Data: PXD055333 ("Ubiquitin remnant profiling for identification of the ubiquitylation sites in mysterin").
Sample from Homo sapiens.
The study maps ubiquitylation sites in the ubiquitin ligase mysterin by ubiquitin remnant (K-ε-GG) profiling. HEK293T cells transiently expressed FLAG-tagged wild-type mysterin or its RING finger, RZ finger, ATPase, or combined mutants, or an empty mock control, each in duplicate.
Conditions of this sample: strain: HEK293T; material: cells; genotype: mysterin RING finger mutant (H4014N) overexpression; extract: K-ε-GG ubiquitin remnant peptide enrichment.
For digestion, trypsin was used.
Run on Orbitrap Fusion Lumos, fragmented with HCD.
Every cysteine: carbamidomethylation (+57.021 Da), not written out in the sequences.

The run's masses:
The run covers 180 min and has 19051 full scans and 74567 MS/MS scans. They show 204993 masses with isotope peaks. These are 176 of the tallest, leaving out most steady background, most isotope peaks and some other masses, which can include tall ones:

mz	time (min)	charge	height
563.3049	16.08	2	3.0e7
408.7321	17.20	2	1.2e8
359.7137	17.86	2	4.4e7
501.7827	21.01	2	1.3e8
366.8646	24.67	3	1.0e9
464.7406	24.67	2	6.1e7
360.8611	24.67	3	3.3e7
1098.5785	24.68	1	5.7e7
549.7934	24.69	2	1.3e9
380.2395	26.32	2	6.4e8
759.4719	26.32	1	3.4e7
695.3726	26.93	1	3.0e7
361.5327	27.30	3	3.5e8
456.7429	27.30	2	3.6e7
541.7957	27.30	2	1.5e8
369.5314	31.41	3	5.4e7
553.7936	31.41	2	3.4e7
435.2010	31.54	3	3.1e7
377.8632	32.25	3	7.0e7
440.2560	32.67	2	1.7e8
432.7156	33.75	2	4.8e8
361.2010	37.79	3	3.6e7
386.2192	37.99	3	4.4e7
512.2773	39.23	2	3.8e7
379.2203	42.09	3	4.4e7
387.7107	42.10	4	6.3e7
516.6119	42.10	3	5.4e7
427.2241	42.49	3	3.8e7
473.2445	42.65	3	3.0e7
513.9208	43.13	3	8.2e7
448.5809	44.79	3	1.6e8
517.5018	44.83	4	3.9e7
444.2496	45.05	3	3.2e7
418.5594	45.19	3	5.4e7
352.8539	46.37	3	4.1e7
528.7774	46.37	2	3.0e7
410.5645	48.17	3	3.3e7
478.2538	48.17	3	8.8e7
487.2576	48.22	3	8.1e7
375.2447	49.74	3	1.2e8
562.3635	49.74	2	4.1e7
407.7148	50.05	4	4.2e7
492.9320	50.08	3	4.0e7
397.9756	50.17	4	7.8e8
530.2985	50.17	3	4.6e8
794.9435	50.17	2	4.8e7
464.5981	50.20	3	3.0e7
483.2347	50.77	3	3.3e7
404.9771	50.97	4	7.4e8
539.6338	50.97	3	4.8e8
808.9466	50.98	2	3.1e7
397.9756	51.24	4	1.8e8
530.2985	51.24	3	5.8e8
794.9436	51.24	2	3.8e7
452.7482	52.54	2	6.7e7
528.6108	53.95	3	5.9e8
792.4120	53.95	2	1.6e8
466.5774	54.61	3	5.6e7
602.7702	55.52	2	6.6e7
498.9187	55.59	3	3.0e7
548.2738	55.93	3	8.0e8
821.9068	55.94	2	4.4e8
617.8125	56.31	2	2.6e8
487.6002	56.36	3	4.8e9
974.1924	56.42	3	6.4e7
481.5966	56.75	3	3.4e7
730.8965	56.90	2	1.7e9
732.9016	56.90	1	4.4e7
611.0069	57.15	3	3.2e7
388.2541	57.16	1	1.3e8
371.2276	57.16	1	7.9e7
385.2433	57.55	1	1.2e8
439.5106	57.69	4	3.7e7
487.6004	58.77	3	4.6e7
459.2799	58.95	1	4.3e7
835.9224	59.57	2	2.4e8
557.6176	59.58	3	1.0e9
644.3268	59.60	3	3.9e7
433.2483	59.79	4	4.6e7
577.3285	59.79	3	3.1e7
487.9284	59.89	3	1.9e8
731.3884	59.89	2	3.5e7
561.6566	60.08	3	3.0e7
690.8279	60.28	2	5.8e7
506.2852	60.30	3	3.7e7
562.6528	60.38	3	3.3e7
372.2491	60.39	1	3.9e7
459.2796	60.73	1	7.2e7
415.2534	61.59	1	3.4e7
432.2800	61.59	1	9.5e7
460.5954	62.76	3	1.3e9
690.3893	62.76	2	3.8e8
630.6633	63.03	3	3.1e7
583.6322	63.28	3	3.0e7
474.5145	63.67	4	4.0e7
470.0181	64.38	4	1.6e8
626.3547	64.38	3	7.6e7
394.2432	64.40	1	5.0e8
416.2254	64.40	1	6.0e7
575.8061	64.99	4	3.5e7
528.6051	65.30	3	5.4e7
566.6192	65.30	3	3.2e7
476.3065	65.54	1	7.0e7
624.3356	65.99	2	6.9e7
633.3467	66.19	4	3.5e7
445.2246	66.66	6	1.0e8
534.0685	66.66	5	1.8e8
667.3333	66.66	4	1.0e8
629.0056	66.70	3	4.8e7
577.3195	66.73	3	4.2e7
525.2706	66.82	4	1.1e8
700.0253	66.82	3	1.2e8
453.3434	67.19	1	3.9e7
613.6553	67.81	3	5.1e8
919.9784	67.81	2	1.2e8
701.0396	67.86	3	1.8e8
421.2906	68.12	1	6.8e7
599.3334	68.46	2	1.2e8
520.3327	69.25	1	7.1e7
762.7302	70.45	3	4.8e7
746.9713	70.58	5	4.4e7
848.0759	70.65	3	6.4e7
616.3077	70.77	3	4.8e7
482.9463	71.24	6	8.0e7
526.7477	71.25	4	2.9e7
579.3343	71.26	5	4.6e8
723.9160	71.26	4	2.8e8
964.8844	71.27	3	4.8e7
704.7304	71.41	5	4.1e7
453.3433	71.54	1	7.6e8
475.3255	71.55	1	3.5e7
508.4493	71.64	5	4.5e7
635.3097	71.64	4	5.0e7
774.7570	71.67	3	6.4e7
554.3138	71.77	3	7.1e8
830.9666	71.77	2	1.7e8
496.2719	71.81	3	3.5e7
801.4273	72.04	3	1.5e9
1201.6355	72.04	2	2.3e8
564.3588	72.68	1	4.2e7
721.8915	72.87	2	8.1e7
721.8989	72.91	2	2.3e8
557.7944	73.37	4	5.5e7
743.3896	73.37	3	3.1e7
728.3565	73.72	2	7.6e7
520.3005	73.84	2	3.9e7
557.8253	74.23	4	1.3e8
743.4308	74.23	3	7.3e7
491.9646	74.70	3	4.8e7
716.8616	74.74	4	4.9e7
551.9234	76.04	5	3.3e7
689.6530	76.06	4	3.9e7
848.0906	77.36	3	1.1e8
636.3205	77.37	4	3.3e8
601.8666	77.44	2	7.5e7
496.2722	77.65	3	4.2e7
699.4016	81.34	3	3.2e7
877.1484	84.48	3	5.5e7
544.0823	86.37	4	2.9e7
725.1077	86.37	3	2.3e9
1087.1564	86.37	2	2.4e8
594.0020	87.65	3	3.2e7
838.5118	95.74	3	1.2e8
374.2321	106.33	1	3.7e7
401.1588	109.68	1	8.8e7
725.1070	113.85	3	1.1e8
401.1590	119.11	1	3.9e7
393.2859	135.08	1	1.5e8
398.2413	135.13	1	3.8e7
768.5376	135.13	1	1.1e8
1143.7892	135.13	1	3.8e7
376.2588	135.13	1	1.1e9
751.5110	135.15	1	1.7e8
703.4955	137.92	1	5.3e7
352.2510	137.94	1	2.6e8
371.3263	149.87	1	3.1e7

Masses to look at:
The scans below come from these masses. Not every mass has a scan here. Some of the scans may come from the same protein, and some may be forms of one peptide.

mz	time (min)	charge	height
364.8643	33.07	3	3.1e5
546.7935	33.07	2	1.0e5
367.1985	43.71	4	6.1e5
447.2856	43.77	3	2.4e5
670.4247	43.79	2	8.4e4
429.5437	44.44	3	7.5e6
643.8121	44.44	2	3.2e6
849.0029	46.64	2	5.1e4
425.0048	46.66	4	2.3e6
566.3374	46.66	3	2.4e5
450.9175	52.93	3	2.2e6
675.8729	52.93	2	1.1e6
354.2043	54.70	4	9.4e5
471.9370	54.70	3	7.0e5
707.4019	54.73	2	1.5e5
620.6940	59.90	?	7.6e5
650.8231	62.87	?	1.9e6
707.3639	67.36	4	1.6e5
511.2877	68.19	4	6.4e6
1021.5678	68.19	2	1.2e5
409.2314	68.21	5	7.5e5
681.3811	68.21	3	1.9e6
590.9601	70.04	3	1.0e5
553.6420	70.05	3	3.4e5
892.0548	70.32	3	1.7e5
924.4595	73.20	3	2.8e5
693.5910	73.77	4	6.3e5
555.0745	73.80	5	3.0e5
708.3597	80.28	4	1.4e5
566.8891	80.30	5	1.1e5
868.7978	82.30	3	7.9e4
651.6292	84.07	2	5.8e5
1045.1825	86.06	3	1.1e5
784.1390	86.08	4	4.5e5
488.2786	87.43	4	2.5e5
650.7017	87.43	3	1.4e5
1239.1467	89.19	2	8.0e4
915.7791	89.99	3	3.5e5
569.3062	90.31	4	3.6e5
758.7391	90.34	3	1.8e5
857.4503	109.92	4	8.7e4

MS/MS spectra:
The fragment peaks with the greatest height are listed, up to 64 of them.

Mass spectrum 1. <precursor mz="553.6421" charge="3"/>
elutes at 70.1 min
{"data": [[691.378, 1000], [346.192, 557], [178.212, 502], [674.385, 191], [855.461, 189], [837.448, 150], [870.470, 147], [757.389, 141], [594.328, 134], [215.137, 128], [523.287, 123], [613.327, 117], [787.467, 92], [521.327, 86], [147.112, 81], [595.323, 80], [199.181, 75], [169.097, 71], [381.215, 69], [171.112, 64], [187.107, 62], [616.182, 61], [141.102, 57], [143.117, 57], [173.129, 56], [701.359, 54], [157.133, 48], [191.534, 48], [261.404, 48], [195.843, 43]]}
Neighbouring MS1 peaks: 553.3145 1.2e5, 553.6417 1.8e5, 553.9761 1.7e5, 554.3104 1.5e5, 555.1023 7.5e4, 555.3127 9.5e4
Best candidate: ELK(gg)EALGIPAAASFK, fairly confident
Matched peaks: [(147.112, "y1+"), (381.215, "y3+"), (523.287, "y5+"), (594.328, "y6+"), (691.378, "y7+"), (346.192, "y7++"), (855.461, "b7+"), (837.448, "b7-H2O+"), (595.323, "b11-H2O++"), (215.137, "a2+"), (141.102, "internal PA-CO"), (143.117, "internal LG-CO"), (169.097, "internal PA"), (171.112, "internal LG")]

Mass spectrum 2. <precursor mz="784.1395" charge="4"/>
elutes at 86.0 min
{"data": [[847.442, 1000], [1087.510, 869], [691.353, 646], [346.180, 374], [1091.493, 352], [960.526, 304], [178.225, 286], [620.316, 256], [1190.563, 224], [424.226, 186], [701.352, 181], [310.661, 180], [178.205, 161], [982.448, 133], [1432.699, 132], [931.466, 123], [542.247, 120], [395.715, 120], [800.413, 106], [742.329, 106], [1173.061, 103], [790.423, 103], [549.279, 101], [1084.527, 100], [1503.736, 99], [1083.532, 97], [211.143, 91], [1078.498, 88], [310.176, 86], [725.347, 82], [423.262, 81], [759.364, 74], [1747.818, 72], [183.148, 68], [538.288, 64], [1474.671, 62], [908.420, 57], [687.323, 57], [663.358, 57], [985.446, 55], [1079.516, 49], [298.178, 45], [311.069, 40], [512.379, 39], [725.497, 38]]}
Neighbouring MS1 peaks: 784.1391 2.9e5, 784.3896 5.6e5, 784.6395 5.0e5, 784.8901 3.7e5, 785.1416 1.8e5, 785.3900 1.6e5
Best candidate: HVSPAGAAVGIPLSEDEAK(gg)VCMVYDLYK, confident
Matched peaks: [(310.176, "y2+"), (423.262, "y3+"), (538.288, "y4+"), (701.352, "y5+"), (800.413, "y6+"), (931.466, "y7+"), (1091.493, "y8+"), (1190.563, "y9+"), (1432.699, "y10+"), (1503.736, "y11+"), (1747.818, "y13+"), (982.448, "y15++"), (1087.510, "y17++"), (725.347, "y17+++"), (549.279, "b6+"), (620.316, "b7+"), (310.661, "b7++"), (691.353, "b8+"), (346.180, "b8++"), (790.423, "b9+"), (395.715, "b9++"), (847.442, "b10+"), (424.226, "b10++"), (960.526, "b11+"), (1078.498, "y17-H2O++"), (663.358, "a8+"), (183.148, "internal IP-CO"), (211.143, "internal IP"), (298.178, "internal PLS"), (542.247, "internal PLSED")]

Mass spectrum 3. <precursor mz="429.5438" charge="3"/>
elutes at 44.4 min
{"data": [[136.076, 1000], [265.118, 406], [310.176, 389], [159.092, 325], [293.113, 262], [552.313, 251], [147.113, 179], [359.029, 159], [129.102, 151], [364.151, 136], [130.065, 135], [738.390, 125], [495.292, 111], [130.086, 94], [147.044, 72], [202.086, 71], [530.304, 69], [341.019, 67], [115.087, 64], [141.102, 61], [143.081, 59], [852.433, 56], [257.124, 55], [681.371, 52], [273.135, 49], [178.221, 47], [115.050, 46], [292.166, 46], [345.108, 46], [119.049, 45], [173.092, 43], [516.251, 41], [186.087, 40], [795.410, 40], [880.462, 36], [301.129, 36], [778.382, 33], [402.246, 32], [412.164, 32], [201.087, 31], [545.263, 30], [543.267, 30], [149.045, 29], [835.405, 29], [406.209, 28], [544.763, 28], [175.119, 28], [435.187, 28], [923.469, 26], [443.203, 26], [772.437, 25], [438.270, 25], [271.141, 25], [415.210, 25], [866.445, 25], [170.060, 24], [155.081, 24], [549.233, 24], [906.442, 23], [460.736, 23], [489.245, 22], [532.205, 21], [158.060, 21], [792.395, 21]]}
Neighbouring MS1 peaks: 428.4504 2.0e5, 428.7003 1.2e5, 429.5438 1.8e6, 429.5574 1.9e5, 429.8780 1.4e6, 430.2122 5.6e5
Best candidate: YEAANWK(gg)YK, confident
Matched peaks: [(147.113, "y1+"), (310.176, "y2+"), (552.313, "y3+"), (738.390, "y4+"), (852.433, "y5+"), (923.469, "y6+"), (293.113, "b2+"), (364.151, "b3+"), (435.187, "b4+"), (549.233, "b5+"), (129.102, "y1-H2O+"), (130.086, "y1-NH3+"), (292.166, "y2-H2O+"), (835.405, "y5-NH3+"), (906.442, "y6-NH3+"), (489.245, "y7-NH3++"), (532.205, "b5-NH3+"), (265.118, "a2+"), (115.087, "internal AA-CO"), (143.081, "internal AA"), (173.092, "internal EA-CO"), (186.087, "internal AN"), (201.087, "internal EA"), (257.124, "internal AAN"), (273.135, "internal NW-CO"), (301.129, "internal NW"), (406.209, "internal K(gg)Y"), (443.203, "internal AANW"), (543.267, "internal NWK(gg)"), (136.076, "imm(Y)"), (159.092, "imm(W)")]

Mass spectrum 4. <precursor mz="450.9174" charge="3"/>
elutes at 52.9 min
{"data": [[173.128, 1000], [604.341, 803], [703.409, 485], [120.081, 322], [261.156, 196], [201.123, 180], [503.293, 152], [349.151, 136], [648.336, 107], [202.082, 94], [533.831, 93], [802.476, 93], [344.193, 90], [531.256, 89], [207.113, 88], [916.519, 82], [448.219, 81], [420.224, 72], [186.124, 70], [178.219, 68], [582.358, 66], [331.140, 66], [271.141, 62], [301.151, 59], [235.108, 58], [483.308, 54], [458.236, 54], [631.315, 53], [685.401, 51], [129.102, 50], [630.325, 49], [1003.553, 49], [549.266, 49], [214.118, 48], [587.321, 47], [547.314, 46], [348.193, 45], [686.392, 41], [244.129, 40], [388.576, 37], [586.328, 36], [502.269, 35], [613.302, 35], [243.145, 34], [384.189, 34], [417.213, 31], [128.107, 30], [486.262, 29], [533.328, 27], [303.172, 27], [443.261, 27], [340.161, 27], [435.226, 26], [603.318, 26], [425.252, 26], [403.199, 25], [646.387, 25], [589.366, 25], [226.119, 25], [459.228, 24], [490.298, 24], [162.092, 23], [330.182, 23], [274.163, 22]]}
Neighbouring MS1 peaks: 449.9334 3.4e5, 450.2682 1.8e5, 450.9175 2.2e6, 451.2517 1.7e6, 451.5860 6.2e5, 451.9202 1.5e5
Best candidate: SLFSNVVTK(gg)NK, confident
Matched peaks: [(261.156, "y2+"), (503.293, "y3+"), (604.341, "y4+"), (703.409, "y5+"), (802.476, "y6+"), (916.519, "y7+"), (1003.553, "y8+"), (201.123, "b2+"), (348.193, "b3+"), (435.226, "b4+"), (549.266, "b5+"), (648.336, "b6+"), (129.102, "y1-H2O+"), (243.145, "y2-H2O+"), (244.129, "y2-NH3+"), (486.262, "y3-NH3+"), (586.328, "y4-H2O+"), (587.321, "y4-NH3+"), (685.401, "y5-H2O+"), (330.182, "b3-H2O+"), (417.213, "b4-H2O+"), (531.256, "b5-H2O+"), (630.325, "b6-H2O+"), (631.315, "b6-NH3+"), (173.128, "a2+"), (186.124, "internal NV-CO"), (202.082, "internal SN"), (207.113, "internal FS-CO"), (214.118, "internal NV"), (235.108, "internal FS"), (301.151, "internal SNV"), (331.140, "internal FSN-H2O"), (344.193, "internal TK(gg)"), (349.151, "internal FSN"), (425.252, "internal VTK(gg)-H2O"), (443.261, "internal VTK(gg)"), (448.219, "internal FSNV"), (458.236, "internal TK(gg)N"), (120.081, "imm(F)")]

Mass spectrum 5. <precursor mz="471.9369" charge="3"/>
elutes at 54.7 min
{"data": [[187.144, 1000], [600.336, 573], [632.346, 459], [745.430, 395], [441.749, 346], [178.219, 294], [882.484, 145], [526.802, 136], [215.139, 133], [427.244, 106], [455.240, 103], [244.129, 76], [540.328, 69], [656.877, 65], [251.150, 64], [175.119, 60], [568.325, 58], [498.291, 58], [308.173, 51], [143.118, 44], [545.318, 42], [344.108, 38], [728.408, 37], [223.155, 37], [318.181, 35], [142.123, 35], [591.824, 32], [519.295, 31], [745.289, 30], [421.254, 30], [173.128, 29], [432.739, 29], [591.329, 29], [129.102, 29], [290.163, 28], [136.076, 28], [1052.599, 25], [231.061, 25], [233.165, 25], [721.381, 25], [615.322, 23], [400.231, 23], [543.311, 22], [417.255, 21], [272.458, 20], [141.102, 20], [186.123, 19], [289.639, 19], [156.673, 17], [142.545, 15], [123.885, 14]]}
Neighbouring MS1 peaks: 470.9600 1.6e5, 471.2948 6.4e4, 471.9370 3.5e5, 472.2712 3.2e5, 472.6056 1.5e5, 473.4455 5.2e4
Best candidate: TLFGLHLSQK(gg)R, confident
Matched peaks: [(175.119, "y1+"), (417.255, "y2+"), (545.318, "y3+"), (632.346, "y4+"), (745.430, "y5+"), (882.484, "y6+"), (441.749, "y6++"), (498.291, "y7++"), (1052.599, "y8+"), (526.802, "y8++"), (600.336, "y9++"), (656.877, "y10++"), (215.139, "b2+"), (400.231, "y2-NH3+"), (615.322, "y4-NH3+"), (728.408, "y5-NH3+"), (432.739, "y6-H2O++"), (591.329, "y9-H2O++"), (591.824, "y9-NH3++"), (187.144, "a2+"), (223.155, "internal LH-CO"), (251.150, "internal LH"), (308.173, "internal GLH"), (318.181, "internal LFG"), (421.254, "internal GLHL"), (455.240, "internal FGLH")]

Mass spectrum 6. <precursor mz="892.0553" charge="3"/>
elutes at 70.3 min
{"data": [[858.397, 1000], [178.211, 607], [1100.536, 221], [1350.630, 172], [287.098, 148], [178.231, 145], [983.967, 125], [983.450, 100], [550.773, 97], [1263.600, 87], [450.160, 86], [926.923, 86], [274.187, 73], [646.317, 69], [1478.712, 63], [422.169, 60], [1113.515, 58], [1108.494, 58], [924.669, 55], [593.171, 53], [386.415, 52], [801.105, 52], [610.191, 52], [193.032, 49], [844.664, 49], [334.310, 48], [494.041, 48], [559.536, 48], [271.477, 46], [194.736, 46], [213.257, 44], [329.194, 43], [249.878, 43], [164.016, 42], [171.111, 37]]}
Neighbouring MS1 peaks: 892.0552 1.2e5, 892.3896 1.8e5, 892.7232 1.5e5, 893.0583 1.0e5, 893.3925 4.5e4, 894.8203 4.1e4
Best candidate: N(deam)GNYCVLQMDQSYK(gg)PDENEVR, leaning / NGN(deam)YCVLQMDQSYK(gg)PDENEVR, doubtful
Matched peaks, taking the likeliest candidate: [(274.187, "y2+"), (646.317, "y5+"), (858.397, "y7+"), (1100.536, "y8+"), (550.773, "y8++"), (1263.600, "y9+"), (1350.630, "y10+"), (1478.712, "y11+"), (926.923, "y14++"), (983.450, "y15++"), (287.098, "b3+"), (450.160, "b4+"), (610.191, "b5+"), (593.171, "b5-NH3+"), (422.169, "a4+")]

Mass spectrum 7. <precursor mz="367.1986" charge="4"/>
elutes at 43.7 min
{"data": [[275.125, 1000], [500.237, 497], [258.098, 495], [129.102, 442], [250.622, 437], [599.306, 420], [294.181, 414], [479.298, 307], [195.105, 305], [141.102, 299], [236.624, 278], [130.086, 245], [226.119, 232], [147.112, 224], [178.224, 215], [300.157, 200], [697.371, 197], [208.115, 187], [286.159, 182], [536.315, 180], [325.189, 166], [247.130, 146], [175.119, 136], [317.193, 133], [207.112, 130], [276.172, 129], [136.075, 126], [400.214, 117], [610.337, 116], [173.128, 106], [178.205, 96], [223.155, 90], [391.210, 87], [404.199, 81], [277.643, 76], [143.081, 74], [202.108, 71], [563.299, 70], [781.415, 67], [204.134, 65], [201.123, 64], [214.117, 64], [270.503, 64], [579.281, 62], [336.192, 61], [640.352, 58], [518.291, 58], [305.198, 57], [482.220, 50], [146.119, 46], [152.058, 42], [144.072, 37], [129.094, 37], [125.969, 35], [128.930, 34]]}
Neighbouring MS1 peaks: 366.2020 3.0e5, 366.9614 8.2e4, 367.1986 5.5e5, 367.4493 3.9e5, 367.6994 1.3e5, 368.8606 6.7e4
Best candidate: HHPQVLSMK(gg)FK, confident
Matched peaks: [(147.112, "y1+"), (294.181, "y2+"), (536.315, "y3+"), (275.125, "b2+"), (500.237, "b4+"), (250.622, "b4++"), (599.306, "b5+"), (300.157, "b5++"), (400.214, "b7++"), (129.102, "y1-H2O+"), (130.086, "y1-NH3+"), (276.172, "y2-H2O+"), (781.415, "b7-H2O+"), (391.210, "b7-H2O++"), (247.130, "a2+"), (173.128, "internal LS-CO"), (201.123, "internal LS"), (226.119, "internal PQ"), (325.189, "internal PQV")]

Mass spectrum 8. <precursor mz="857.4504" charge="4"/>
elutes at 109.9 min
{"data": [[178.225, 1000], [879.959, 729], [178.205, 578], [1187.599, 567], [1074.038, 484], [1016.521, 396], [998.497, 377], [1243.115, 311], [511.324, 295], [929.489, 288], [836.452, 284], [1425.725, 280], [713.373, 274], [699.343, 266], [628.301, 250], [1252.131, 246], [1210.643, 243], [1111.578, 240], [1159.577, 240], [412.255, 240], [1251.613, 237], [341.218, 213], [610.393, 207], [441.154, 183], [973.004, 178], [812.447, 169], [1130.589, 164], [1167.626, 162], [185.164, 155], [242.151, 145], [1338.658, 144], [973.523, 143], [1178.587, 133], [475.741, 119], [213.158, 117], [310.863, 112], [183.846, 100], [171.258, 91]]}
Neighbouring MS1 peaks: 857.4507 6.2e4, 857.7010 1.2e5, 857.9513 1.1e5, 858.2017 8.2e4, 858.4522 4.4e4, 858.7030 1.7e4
Best candidate: VLQAVVDSLQGGLDSSVSFVSQVLGK(gg)ACVHGR, confident
Matched peaks: [(628.301, "y5+"), (699.343, "y6+"), (998.497, "y8+"), (1111.578, "y9+"), (1210.643, "y10+"), (1425.725, "y12+"), (713.373, "y12++"), (836.452, "y14++"), (879.959, "y15++"), (929.489, "y16++"), (973.004, "y17++"), (1016.521, "y18++"), (1074.038, "y19++"), (1130.589, "y20++"), (1187.599, "y22++"), (1251.613, "y23++"), (213.158, "b2+"), (341.218, "b3+"), (412.255, "b4+"), (511.324, "b5+"), (610.393, "b6+"), (812.447, "b8+"), (1167.626, "b12+"), (1178.587, "y22-H2O++"), (1243.115, "y23-NH3++"), (185.164, "a2+"), (242.151, "internal LQ")]

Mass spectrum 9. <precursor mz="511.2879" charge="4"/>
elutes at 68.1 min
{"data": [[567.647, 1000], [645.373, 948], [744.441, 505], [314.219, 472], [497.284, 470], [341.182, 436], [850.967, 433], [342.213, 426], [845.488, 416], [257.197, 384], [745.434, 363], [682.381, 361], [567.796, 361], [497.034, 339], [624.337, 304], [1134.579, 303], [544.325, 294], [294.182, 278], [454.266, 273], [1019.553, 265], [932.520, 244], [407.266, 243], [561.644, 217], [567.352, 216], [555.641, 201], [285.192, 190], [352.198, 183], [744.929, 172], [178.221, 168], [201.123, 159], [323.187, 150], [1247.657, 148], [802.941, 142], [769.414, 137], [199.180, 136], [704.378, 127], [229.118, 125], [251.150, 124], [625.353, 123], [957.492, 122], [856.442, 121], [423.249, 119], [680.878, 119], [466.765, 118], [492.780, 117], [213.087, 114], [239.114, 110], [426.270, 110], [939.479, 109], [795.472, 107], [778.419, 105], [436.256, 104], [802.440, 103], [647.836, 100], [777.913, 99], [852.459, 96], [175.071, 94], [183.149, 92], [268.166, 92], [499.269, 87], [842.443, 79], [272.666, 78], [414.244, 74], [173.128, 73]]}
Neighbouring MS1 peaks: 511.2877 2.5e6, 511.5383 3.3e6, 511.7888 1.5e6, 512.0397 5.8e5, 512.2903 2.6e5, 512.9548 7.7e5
Best candidate: K(gg)VPDKLLDSSTVTHLFK, confident
Matched peaks: [(294.182, "y2+"), (407.266, "y3+"), (544.325, "y4+"), (272.666, "y4++"), (645.373, "y5+"), (323.187, "y5++"), (744.441, "y6+"), (845.488, "y7+"), (423.249, "y7++"), (932.520, "y8+"), (466.765, "y8++"), (1019.553, "y9+"), (1134.579, "y10+"), (567.796, "y10++"), (1247.657, "y11+"), (624.337, "y11++"), (680.878, "y12++"), (744.929, "y13++"), (802.440, "y14++"), (850.967, "y15++"), (567.647, "y15+++"), (342.213, "b2+"), (795.472, "b6+"), (414.244, "y7-H2O++"), (314.219, "a2+"), (173.128, "internal TV-CO"), (175.071, "internal SS"), (201.123, "internal TV"), (213.087, "internal PD"), (229.118, "internal LD"), (239.114, "internal TH"), (251.150, "internal HL"), (341.182, "internal PDK"), (352.198, "internal THL"), (454.266, "internal PDKL"), (499.269, "internal THLF"), (567.352, "internal PDKLL"), (682.381, "internal PDKLLD"), (802.941, "y14++ 13C")]

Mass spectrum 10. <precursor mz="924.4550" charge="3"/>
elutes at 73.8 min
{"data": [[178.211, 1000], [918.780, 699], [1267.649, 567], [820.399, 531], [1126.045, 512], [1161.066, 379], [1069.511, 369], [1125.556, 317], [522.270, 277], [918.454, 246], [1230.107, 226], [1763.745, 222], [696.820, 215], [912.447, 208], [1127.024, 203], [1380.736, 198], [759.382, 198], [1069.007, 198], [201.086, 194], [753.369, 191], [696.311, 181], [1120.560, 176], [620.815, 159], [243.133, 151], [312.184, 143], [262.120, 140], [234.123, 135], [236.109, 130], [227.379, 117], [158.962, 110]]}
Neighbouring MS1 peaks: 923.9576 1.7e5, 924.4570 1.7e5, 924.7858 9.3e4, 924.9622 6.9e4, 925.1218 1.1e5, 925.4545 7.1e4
Best candidate: EAIHALSSSEDGGHIFCTLESLK(gg)R, fairly confident
Matched peaks: [(1267.649, "y9+"), (1380.736, "y10+"), (1069.007, "y18++"), (1125.556, "y19++"), (1161.066, "y20++"), (201.086, "b2+"), (522.270, "b5+"), (696.311, "b14++"), (918.454, "p-H2O+++"), (918.780, "p-NH3+++"), (243.133, "internal LE"), (1069.511, "y18++ 13C")]

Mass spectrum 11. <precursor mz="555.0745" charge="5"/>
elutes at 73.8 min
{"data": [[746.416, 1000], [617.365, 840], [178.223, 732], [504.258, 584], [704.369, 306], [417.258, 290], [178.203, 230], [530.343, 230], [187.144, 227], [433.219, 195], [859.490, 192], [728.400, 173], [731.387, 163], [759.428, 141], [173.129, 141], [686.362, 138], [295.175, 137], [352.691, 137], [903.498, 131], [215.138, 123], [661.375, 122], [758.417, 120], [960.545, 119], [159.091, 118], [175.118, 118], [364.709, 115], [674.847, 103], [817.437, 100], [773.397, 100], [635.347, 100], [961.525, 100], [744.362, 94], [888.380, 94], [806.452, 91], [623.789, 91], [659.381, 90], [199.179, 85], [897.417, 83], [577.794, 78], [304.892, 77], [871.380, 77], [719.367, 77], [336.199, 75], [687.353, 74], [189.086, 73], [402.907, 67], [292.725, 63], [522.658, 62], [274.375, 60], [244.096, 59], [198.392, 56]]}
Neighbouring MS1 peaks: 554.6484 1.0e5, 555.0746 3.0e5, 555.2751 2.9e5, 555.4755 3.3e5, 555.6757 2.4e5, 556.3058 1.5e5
Best candidate: EAIHALSSSEDGGHIFCTLESLK(gg)R, fairly confident
Matched peaks: [(175.118, "y1+"), (417.258, "y2+"), (530.343, "y3+"), (617.365, "y4+"), (746.416, "y5+"), (859.490, "y6+"), (960.545, "y7+"), (635.347, "b6+"), (728.400, "y5-H2O+"), (364.709, "y5-H2O++"), (433.219, "b4-H2O+"), (504.258, "b5-H2O+"), (704.369, "b7-H2O+"), (352.691, "b7-H2O++"), (897.417, "b17-H2O++"), (187.144, "internal TL-CO"), (215.138, "internal TL")]

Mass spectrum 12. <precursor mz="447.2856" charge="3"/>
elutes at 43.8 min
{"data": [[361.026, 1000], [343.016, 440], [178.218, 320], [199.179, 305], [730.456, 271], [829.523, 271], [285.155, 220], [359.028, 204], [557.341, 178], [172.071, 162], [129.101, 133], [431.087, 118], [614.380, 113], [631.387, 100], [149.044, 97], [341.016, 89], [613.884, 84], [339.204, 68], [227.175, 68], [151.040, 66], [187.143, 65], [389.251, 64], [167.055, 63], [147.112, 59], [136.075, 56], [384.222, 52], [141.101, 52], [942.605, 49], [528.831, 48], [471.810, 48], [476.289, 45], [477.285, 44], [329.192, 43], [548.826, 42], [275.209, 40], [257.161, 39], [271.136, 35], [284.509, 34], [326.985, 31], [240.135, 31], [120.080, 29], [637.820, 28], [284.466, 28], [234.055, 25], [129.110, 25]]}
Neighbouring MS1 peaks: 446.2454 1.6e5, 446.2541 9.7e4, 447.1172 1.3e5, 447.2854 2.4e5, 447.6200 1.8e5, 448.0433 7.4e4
Best candidate: LLGNLVVK(gg)NKK, fairly confident / LLGNLVVKNK(gg)K, doubtful
Matched peaks, taking the likeliest candidate: [(147.112, "y1+"), (275.209, "y2+"), (389.251, "y3+"), (631.387, "y4+"), (730.456, "y5+"), (829.523, "y6+"), (942.605, "y7+"), (471.810, "y7++"), (528.831, "y8++"), (557.341, "y9++"), (613.884, "y10++"), (227.175, "b2+"), (129.101, "y1-H2O+"), (548.826, "y9-NH3++"), (199.179, "a2+"), (285.155, "internal LGN"), (384.222, "internal GNLV"), (614.380, "y10++ 13C")]

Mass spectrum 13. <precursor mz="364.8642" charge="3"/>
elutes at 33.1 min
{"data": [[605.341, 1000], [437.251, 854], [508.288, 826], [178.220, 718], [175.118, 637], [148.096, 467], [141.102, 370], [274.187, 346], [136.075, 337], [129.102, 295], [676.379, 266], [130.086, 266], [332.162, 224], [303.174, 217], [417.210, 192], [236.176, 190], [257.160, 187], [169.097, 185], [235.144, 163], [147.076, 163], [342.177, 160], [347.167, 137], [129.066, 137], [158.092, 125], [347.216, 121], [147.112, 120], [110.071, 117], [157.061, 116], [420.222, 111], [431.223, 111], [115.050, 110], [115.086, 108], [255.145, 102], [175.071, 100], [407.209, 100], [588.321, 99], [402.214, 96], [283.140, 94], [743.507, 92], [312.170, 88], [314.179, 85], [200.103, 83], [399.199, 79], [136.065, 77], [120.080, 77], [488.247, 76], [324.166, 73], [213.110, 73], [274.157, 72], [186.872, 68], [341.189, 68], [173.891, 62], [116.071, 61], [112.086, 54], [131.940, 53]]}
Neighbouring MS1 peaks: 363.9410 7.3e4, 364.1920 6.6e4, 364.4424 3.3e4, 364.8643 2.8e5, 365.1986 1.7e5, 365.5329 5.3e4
Best candidate: SSK(gg)APAYVR, confident
Matched peaks: [(175.118, "y1+"), (274.187, "y2+"), (437.251, "y3+"), (508.288, "y4+"), (605.341, "y5+"), (303.174, "y5++"), (676.379, "y6+"), (175.071, "b2+"), (417.210, "b3+"), (488.247, "b4+"), (158.092, "y1-NH3+"), (257.160, "y2-NH3+"), (420.222, "y3-NH3+"), (157.061, "b2-H2O+"), (399.199, "b3-H2O+"), (200.103, "b3-H2O++"), (147.076, "a2+"), (141.102, "internal AP-CO"), (169.097, "internal AP"), (332.162, "internal PAY"), (112.086, "imm(R-NH3)"), (136.075, "imm(Y)")]

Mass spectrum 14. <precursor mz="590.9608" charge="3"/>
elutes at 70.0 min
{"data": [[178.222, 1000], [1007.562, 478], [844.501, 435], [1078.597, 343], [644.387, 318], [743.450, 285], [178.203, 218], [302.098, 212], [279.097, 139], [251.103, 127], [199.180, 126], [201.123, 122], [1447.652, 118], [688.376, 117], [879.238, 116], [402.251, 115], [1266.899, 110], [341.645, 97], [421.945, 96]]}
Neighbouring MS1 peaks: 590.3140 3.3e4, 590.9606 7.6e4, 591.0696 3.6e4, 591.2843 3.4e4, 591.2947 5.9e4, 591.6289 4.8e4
Best candidate: YDGEDLAYTVK(gg)NLR, confident
Matched peaks: [(402.251, "y3+"), (644.387, "y4+"), (743.450, "y5+"), (844.501, "y6+"), (1007.562, "y7+"), (1078.597, "y8+"), (279.097, "b2+"), (251.103, "a2+"), (201.123, "internal TV"), (302.098, "internal DGE")]

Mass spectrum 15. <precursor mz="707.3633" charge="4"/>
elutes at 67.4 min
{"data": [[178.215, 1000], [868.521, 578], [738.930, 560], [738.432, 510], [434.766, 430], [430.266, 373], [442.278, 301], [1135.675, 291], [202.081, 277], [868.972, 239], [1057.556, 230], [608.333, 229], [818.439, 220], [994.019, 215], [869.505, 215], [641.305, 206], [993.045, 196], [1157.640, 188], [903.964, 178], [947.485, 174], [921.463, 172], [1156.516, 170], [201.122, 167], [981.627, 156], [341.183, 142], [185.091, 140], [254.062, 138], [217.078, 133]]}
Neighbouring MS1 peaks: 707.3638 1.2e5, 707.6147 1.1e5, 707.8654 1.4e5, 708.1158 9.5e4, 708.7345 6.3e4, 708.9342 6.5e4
Best candidate: SNPSEVVEFTTCPDKPGIPVK(gg)PSVK, fairly confident
Matched peaks: [(430.266, "y4+"), (868.521, "y7+"), (434.766, "y7++"), (981.627, "y8+"), (1135.675, "y10+"), (738.432, "y13++"), (818.439, "y14++"), (868.972, "y15++"), (993.045, "y17++"), (1057.556, "y18++"), (202.081, "b2+"), (185.091, "internal PS"), (341.183, "internal PDK"), (738.930, "y13++ 13C")]

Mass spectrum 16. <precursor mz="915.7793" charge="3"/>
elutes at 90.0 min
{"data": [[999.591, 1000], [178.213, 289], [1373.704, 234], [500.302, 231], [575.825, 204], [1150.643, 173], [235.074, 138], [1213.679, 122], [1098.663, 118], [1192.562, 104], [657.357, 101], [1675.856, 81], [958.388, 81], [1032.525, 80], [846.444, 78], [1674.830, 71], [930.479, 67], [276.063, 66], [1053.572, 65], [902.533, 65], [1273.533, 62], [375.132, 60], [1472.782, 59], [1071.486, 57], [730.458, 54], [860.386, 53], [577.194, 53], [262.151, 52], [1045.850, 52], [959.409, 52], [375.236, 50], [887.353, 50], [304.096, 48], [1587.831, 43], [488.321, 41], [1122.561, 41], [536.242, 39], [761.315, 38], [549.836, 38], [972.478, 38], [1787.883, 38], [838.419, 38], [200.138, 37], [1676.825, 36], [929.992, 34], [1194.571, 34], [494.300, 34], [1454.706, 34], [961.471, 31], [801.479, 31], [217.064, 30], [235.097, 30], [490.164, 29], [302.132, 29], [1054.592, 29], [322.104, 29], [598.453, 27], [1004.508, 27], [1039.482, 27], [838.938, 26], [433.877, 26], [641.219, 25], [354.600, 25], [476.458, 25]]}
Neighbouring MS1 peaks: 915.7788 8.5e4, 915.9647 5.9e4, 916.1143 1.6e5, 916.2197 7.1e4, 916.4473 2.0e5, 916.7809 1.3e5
Best candidate: M(ox)SSFGDFVALSDVCDVPTAK(gg)IISR, confident
Matched peaks: [(262.151, "y2+"), (375.236, "y3+"), (488.321, "y4+"), (730.458, "y5+"), (801.479, "y6+"), (902.533, "y7+"), (999.591, "y8+"), (500.302, "y8++"), (1098.663, "y9+"), (549.836, "y9++"), (1213.679, "y10+"), (1373.704, "y11+"), (1472.782, "y12+"), (1587.831, "y13+"), (1674.830, "y14+"), (929.992, "y16++"), (235.074, "b2+"), (322.104, "b3+"), (641.219, "b6+"), (887.353, "b8+"), (958.388, "b9+"), (1071.486, "b10+"), (1273.533, "b12+"), (217.064, "b2-H2O+"), (304.096, "b3-H2O+"), (276.063, "internal CD"), (302.132, "internal SDV"), (375.132, "internal DVC")]

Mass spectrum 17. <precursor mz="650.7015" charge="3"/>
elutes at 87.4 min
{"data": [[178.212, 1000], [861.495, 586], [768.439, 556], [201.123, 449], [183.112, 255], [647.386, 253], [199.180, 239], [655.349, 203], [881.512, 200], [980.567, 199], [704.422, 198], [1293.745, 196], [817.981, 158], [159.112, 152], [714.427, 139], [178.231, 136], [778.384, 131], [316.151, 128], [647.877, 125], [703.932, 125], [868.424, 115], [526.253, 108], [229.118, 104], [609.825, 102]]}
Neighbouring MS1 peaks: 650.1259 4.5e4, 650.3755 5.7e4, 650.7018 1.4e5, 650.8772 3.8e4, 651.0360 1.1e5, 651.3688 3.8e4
Best candidate: EVSVELAK(gg)VLLHLEEK, confident
Matched peaks: [(655.349, "y5+"), (768.439, "y6+"), (881.512, "y7+"), (980.567, "y8+"), (1293.745, "y10+"), (647.386, "y10++"), (703.932, "y11++"), (817.981, "y13++"), (861.495, "y14++"), (229.118, "b2+"), (316.151, "b3+"), (526.253, "b5-H2O+"), (201.123, "a2+")]

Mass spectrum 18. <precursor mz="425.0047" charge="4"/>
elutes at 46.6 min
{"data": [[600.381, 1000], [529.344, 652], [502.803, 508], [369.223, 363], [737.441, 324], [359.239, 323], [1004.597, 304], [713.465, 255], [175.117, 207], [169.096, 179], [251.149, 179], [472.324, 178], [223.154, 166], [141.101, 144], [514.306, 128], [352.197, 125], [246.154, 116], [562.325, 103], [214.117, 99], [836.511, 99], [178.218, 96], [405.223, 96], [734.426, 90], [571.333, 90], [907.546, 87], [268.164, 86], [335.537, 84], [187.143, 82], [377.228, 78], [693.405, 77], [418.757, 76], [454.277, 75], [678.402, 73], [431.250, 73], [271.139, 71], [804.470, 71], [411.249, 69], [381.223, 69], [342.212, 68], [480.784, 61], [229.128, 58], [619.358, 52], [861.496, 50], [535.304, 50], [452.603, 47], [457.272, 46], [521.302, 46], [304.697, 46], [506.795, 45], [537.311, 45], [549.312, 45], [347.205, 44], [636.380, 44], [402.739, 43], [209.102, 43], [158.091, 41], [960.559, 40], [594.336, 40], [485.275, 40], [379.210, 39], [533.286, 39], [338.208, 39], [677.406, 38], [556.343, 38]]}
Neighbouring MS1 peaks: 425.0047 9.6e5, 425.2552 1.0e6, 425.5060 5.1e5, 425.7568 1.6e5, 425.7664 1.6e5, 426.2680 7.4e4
Best candidate: VK(gg)TLHPAVHAGILAR, confident
Matched peaks: [(175.117, "y1+"), (246.154, "y2+"), (359.239, "y3+"), (472.324, "y4+"), (529.344, "y5+"), (600.381, "y6+"), (737.441, "y7+"), (369.223, "y7++"), (836.511, "y8+"), (418.757, "y8++"), (907.546, "y9+"), (454.277, "y9++"), (1004.597, "y10+"), (502.803, "y10++"), (335.537, "y10+++"), (571.333, "y11++"), (381.223, "y11+++"), (678.402, "y13++"), (452.603, "y13+++"), (342.212, "b2+"), (556.343, "b4+"), (693.405, "b5+"), (347.205, "b5++"), (861.496, "b7+"), (431.250, "b7++"), (960.559, "b8+"), (480.784, "b8++"), (549.312, "b9++"), (158.091, "y1-NH3+"), (229.128, "y2-NH3+"), (619.358, "y12-NH3++"), (141.101, "internal PA-CO"), (169.096, "internal PA"), (209.102, "internal HA"), (223.154, "internal LH-CO"), (251.149, "internal LH"), (268.164, "internal PAV"), (352.197, "internal TLH"), (379.210, "internal AVHA"), (405.223, "internal HPAV"), (457.272, "internal K(gg)TL"), (533.286, "internal PAVHAG"), (594.336, "internal K(gg)TLH")]

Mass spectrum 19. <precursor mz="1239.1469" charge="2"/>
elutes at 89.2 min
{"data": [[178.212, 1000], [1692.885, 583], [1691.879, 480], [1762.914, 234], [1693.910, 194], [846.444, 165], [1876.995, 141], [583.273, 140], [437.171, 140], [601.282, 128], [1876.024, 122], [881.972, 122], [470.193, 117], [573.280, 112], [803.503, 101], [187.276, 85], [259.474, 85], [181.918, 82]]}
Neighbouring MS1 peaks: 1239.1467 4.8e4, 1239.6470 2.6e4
Best candidate: EVSDGIIAPGYEEEALTILSK(gg)K isolated at M+1, tentative / EVSDGIIAPGYEEEALTILSKK(gg) isolated at M+1, doubtful
Matched peaks, taking the likeliest candidate: [(803.503, "y6+"), (1691.879, "y14+"), (846.444, "y14++"), (1762.914, "y15+"), (881.972, "y15++"), (1876.024, "y16+"), (601.282, "b6+"), (470.193, "b5-H2O+"), (583.273, "b6-H2O+"), (1692.885, "y14+ 13C")]

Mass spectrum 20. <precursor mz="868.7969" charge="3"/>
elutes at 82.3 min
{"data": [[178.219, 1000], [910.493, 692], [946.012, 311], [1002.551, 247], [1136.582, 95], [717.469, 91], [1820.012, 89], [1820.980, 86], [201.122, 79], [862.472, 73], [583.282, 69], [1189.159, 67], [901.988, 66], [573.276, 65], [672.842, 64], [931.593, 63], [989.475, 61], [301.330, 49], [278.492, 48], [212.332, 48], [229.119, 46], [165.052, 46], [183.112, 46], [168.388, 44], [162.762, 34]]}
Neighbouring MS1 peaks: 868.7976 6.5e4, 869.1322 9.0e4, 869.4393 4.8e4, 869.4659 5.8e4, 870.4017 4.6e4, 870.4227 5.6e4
Best candidate: EVSDGIIAPGYEEEALTILSK(gg)KK, tentative / EVSDGIIAPGYEEEALTILSKK(gg)K, tentative
Matched peaks, taking the likeliest candidate: [(717.469, "y5+"), (931.593, "y7+"), (910.493, "y15++"), (946.012, "y16++"), (1002.551, "y17++"), (229.119, "b2+"), (901.988, "y15-NH3++"), (201.122, "a2+")]

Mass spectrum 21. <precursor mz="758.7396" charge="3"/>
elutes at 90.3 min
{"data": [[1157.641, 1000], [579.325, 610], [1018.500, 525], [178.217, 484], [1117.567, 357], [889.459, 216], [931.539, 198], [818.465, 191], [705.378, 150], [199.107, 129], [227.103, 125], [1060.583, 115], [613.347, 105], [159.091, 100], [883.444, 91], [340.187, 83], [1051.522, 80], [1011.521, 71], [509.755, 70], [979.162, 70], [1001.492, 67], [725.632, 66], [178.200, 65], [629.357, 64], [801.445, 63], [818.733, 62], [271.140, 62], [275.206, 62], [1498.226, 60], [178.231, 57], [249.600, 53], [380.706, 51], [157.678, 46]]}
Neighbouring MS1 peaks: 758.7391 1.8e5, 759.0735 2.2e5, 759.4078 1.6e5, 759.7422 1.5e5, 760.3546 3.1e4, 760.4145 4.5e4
Best candidate: WK(gg)ALFEEVPELLTEAEKK, confident
Matched peaks: [(275.206, "y2+"), (705.378, "y6+"), (818.465, "y7+"), (931.539, "y8+"), (1060.583, "y9+"), (1157.641, "y10+"), (579.325, "y10++"), (613.347, "b4+"), (380.706, "b5++"), (889.459, "b6+"), (1018.500, "b7+"), (509.755, "b7++"), (1117.567, "b8+"), (801.445, "y7-NH3+"), (199.107, "internal PE-CO"), (227.103, "internal PE"), (340.187, "internal PEL"), (159.091, "imm(W)")]

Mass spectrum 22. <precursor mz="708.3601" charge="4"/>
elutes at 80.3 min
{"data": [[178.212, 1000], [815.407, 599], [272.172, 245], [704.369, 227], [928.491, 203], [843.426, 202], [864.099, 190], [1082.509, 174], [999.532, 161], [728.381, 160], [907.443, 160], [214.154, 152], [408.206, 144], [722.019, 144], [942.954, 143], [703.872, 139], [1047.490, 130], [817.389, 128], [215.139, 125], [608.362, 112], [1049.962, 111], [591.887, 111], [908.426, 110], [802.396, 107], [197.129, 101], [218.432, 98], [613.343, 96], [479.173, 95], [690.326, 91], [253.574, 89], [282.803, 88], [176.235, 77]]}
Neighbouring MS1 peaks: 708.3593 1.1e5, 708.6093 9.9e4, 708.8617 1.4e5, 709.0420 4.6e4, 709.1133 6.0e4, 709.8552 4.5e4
Best candidate: QLALK(gg)AFTHTAQYDEAISDYFRK, fairly confident
Matched peaks: [(613.343, "y4+"), (728.381, "y5+"), (815.407, "y6+"), (408.206, "y6++"), (928.491, "y7+"), (999.532, "y8+"), (802.396, "y19+++"), (703.872, "b12-H2O++"), (704.369, "b12-NH3++"), (843.426, "b14-NH3++"), (907.443, "b15-H2O++"), (942.954, "b16-H2O++"), (214.154, "a2+")]

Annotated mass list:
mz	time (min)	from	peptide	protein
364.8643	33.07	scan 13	SSK(gg)APAYVR	TELO2
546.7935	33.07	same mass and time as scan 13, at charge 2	SSK(gg)APAYVR	TELO2
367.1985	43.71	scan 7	HHPQVLSMK(gg)FK	ATIC
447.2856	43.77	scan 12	LLGNLVVK(gg)NKK (site uncertain)	TELO2
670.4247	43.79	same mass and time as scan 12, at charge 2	LLGNLVVK(gg)NKK (site uncertain)	TELO2
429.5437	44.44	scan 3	YEAANWK(gg)YK	PSMA6
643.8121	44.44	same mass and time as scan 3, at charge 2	YEAANWK(gg)YK	PSMA6
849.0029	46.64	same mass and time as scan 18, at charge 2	VK(gg)TLHPAVHAGILAR	ATIC
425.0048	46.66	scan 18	VK(gg)TLHPAVHAGILAR	ATIC
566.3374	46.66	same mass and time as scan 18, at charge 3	VK(gg)TLHPAVHAGILAR	ATIC
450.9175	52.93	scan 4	SLFSNVVTK(gg)NK	ATIC
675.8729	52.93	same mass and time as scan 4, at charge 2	SLFSNVVTK(gg)NK	ATIC
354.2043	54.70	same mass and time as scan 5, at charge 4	TLFGLHLSQK(gg)R	ATIC
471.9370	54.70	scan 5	TLFGLHLSQK(gg)R	ATIC
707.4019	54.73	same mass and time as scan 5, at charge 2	TLFGLHLSQK(gg)R	ATIC
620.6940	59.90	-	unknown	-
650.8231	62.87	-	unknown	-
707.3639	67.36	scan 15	SNPSEVVEFTTCPDKPGIPVK(gg)PSVK	FNDC3A
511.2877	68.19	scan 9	K(gg)VPDKLLDSSTVTHLFK	PSMA6
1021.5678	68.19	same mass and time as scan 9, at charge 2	K(gg)VPDKLLDSSTVTHLFK	PSMA6
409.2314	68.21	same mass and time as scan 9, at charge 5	K(gg)VPDKLLDSSTVTHLFK	PSMA6
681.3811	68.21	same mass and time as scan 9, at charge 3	K(gg)VPDKLLDSSTVTHLFK	PSMA6
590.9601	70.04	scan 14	YDGEDLAYTVK(gg)NLR	FNDC3A
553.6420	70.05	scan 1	ELK(gg)EALGIPAAASFK	ATIC
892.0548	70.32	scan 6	N(deam)GNYCVLQMDQSYK(gg)PDENEVR (uncertain)	ATIC
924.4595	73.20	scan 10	EAIHALSSSEDGGHIFCTLESLK(gg)R	TELO2
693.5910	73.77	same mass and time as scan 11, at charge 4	EAIHALSSSEDGGHIFCTLESLK(gg)R	TELO2
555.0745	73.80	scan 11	EAIHALSSSEDGGHIFCTLESLK(gg)R	TELO2
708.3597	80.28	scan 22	QLALK(gg)AFTHTAQYDEAISDYFRK	ATIC
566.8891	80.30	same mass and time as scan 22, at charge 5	QLALK(gg)AFTHTAQYDEAISDYFRK	ATIC
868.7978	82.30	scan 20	EVSDGIIAPGYEEEALTILSK(gg)KK (site uncertain)	ATIC
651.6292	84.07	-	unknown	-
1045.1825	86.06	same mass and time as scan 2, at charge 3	HVSPAGAAVGIPLSEDEAK(gg)VCMVYDLYK	ATIC
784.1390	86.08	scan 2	HVSPAGAAVGIPLSEDEAK(gg)VCMVYDLYK	ATIC
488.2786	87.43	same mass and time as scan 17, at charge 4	EVSVELAK(gg)VLLHLEEK	TELO2
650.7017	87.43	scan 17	EVSVELAK(gg)VLLHLEEK	TELO2
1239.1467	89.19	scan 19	EVSDGIIAPGYEEEALTILSK(gg)K isolated at M+1 (uncertain)	ATIC, if the peptide is right
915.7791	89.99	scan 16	M(ox)SSFGDFVALSDVCDVPTAK(gg)IISR	ATIC
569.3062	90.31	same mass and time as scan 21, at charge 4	WK(gg)ALFEEVPELLTEAEKK	ATIC
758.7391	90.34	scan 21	WK(gg)ALFEEVPELLTEAEKK	ATIC
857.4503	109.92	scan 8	VLQAVVDSLQGGLDSSVSFVSQVLGK(gg)ACVHGR	TELO2

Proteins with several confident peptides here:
- Scans 1, 2, 4, 5, 6, 7, 16, 18, 20, 21 and 22: 11 peptides of Bifunctional purine biosynthesis protein ATIC (ATIC, P31939). These scans cover residues 65-79, 173-195, 252-294, 312-390, 398-408, 469-479 and 508-525 of its 592 residues. Scan 19 may belong here too.
- Scans 3 and 9: 2 peptides of Proteasome subunit alpha type-6 (PSMA6, P60900). These scans cover residues 55-71 and 96-104 of its 246 residues.
- Scans 8, 10, 11, 12, 13 and 17: 5 peptides of Telomere length regulation protein TEL2 homolog (TELO2, Q9Y4R8). These scans cover residues 14-37, 195-226, 284-294, 508-516 and 551-566 of its 837 residues.
- Scans 14 and 15: 2 peptides of Fibronectin type-III domain-containing protein 3A (FNDC3A, Q9Y2H6). These scans cover residues 518-531 and 549-573 of its 1198 residues.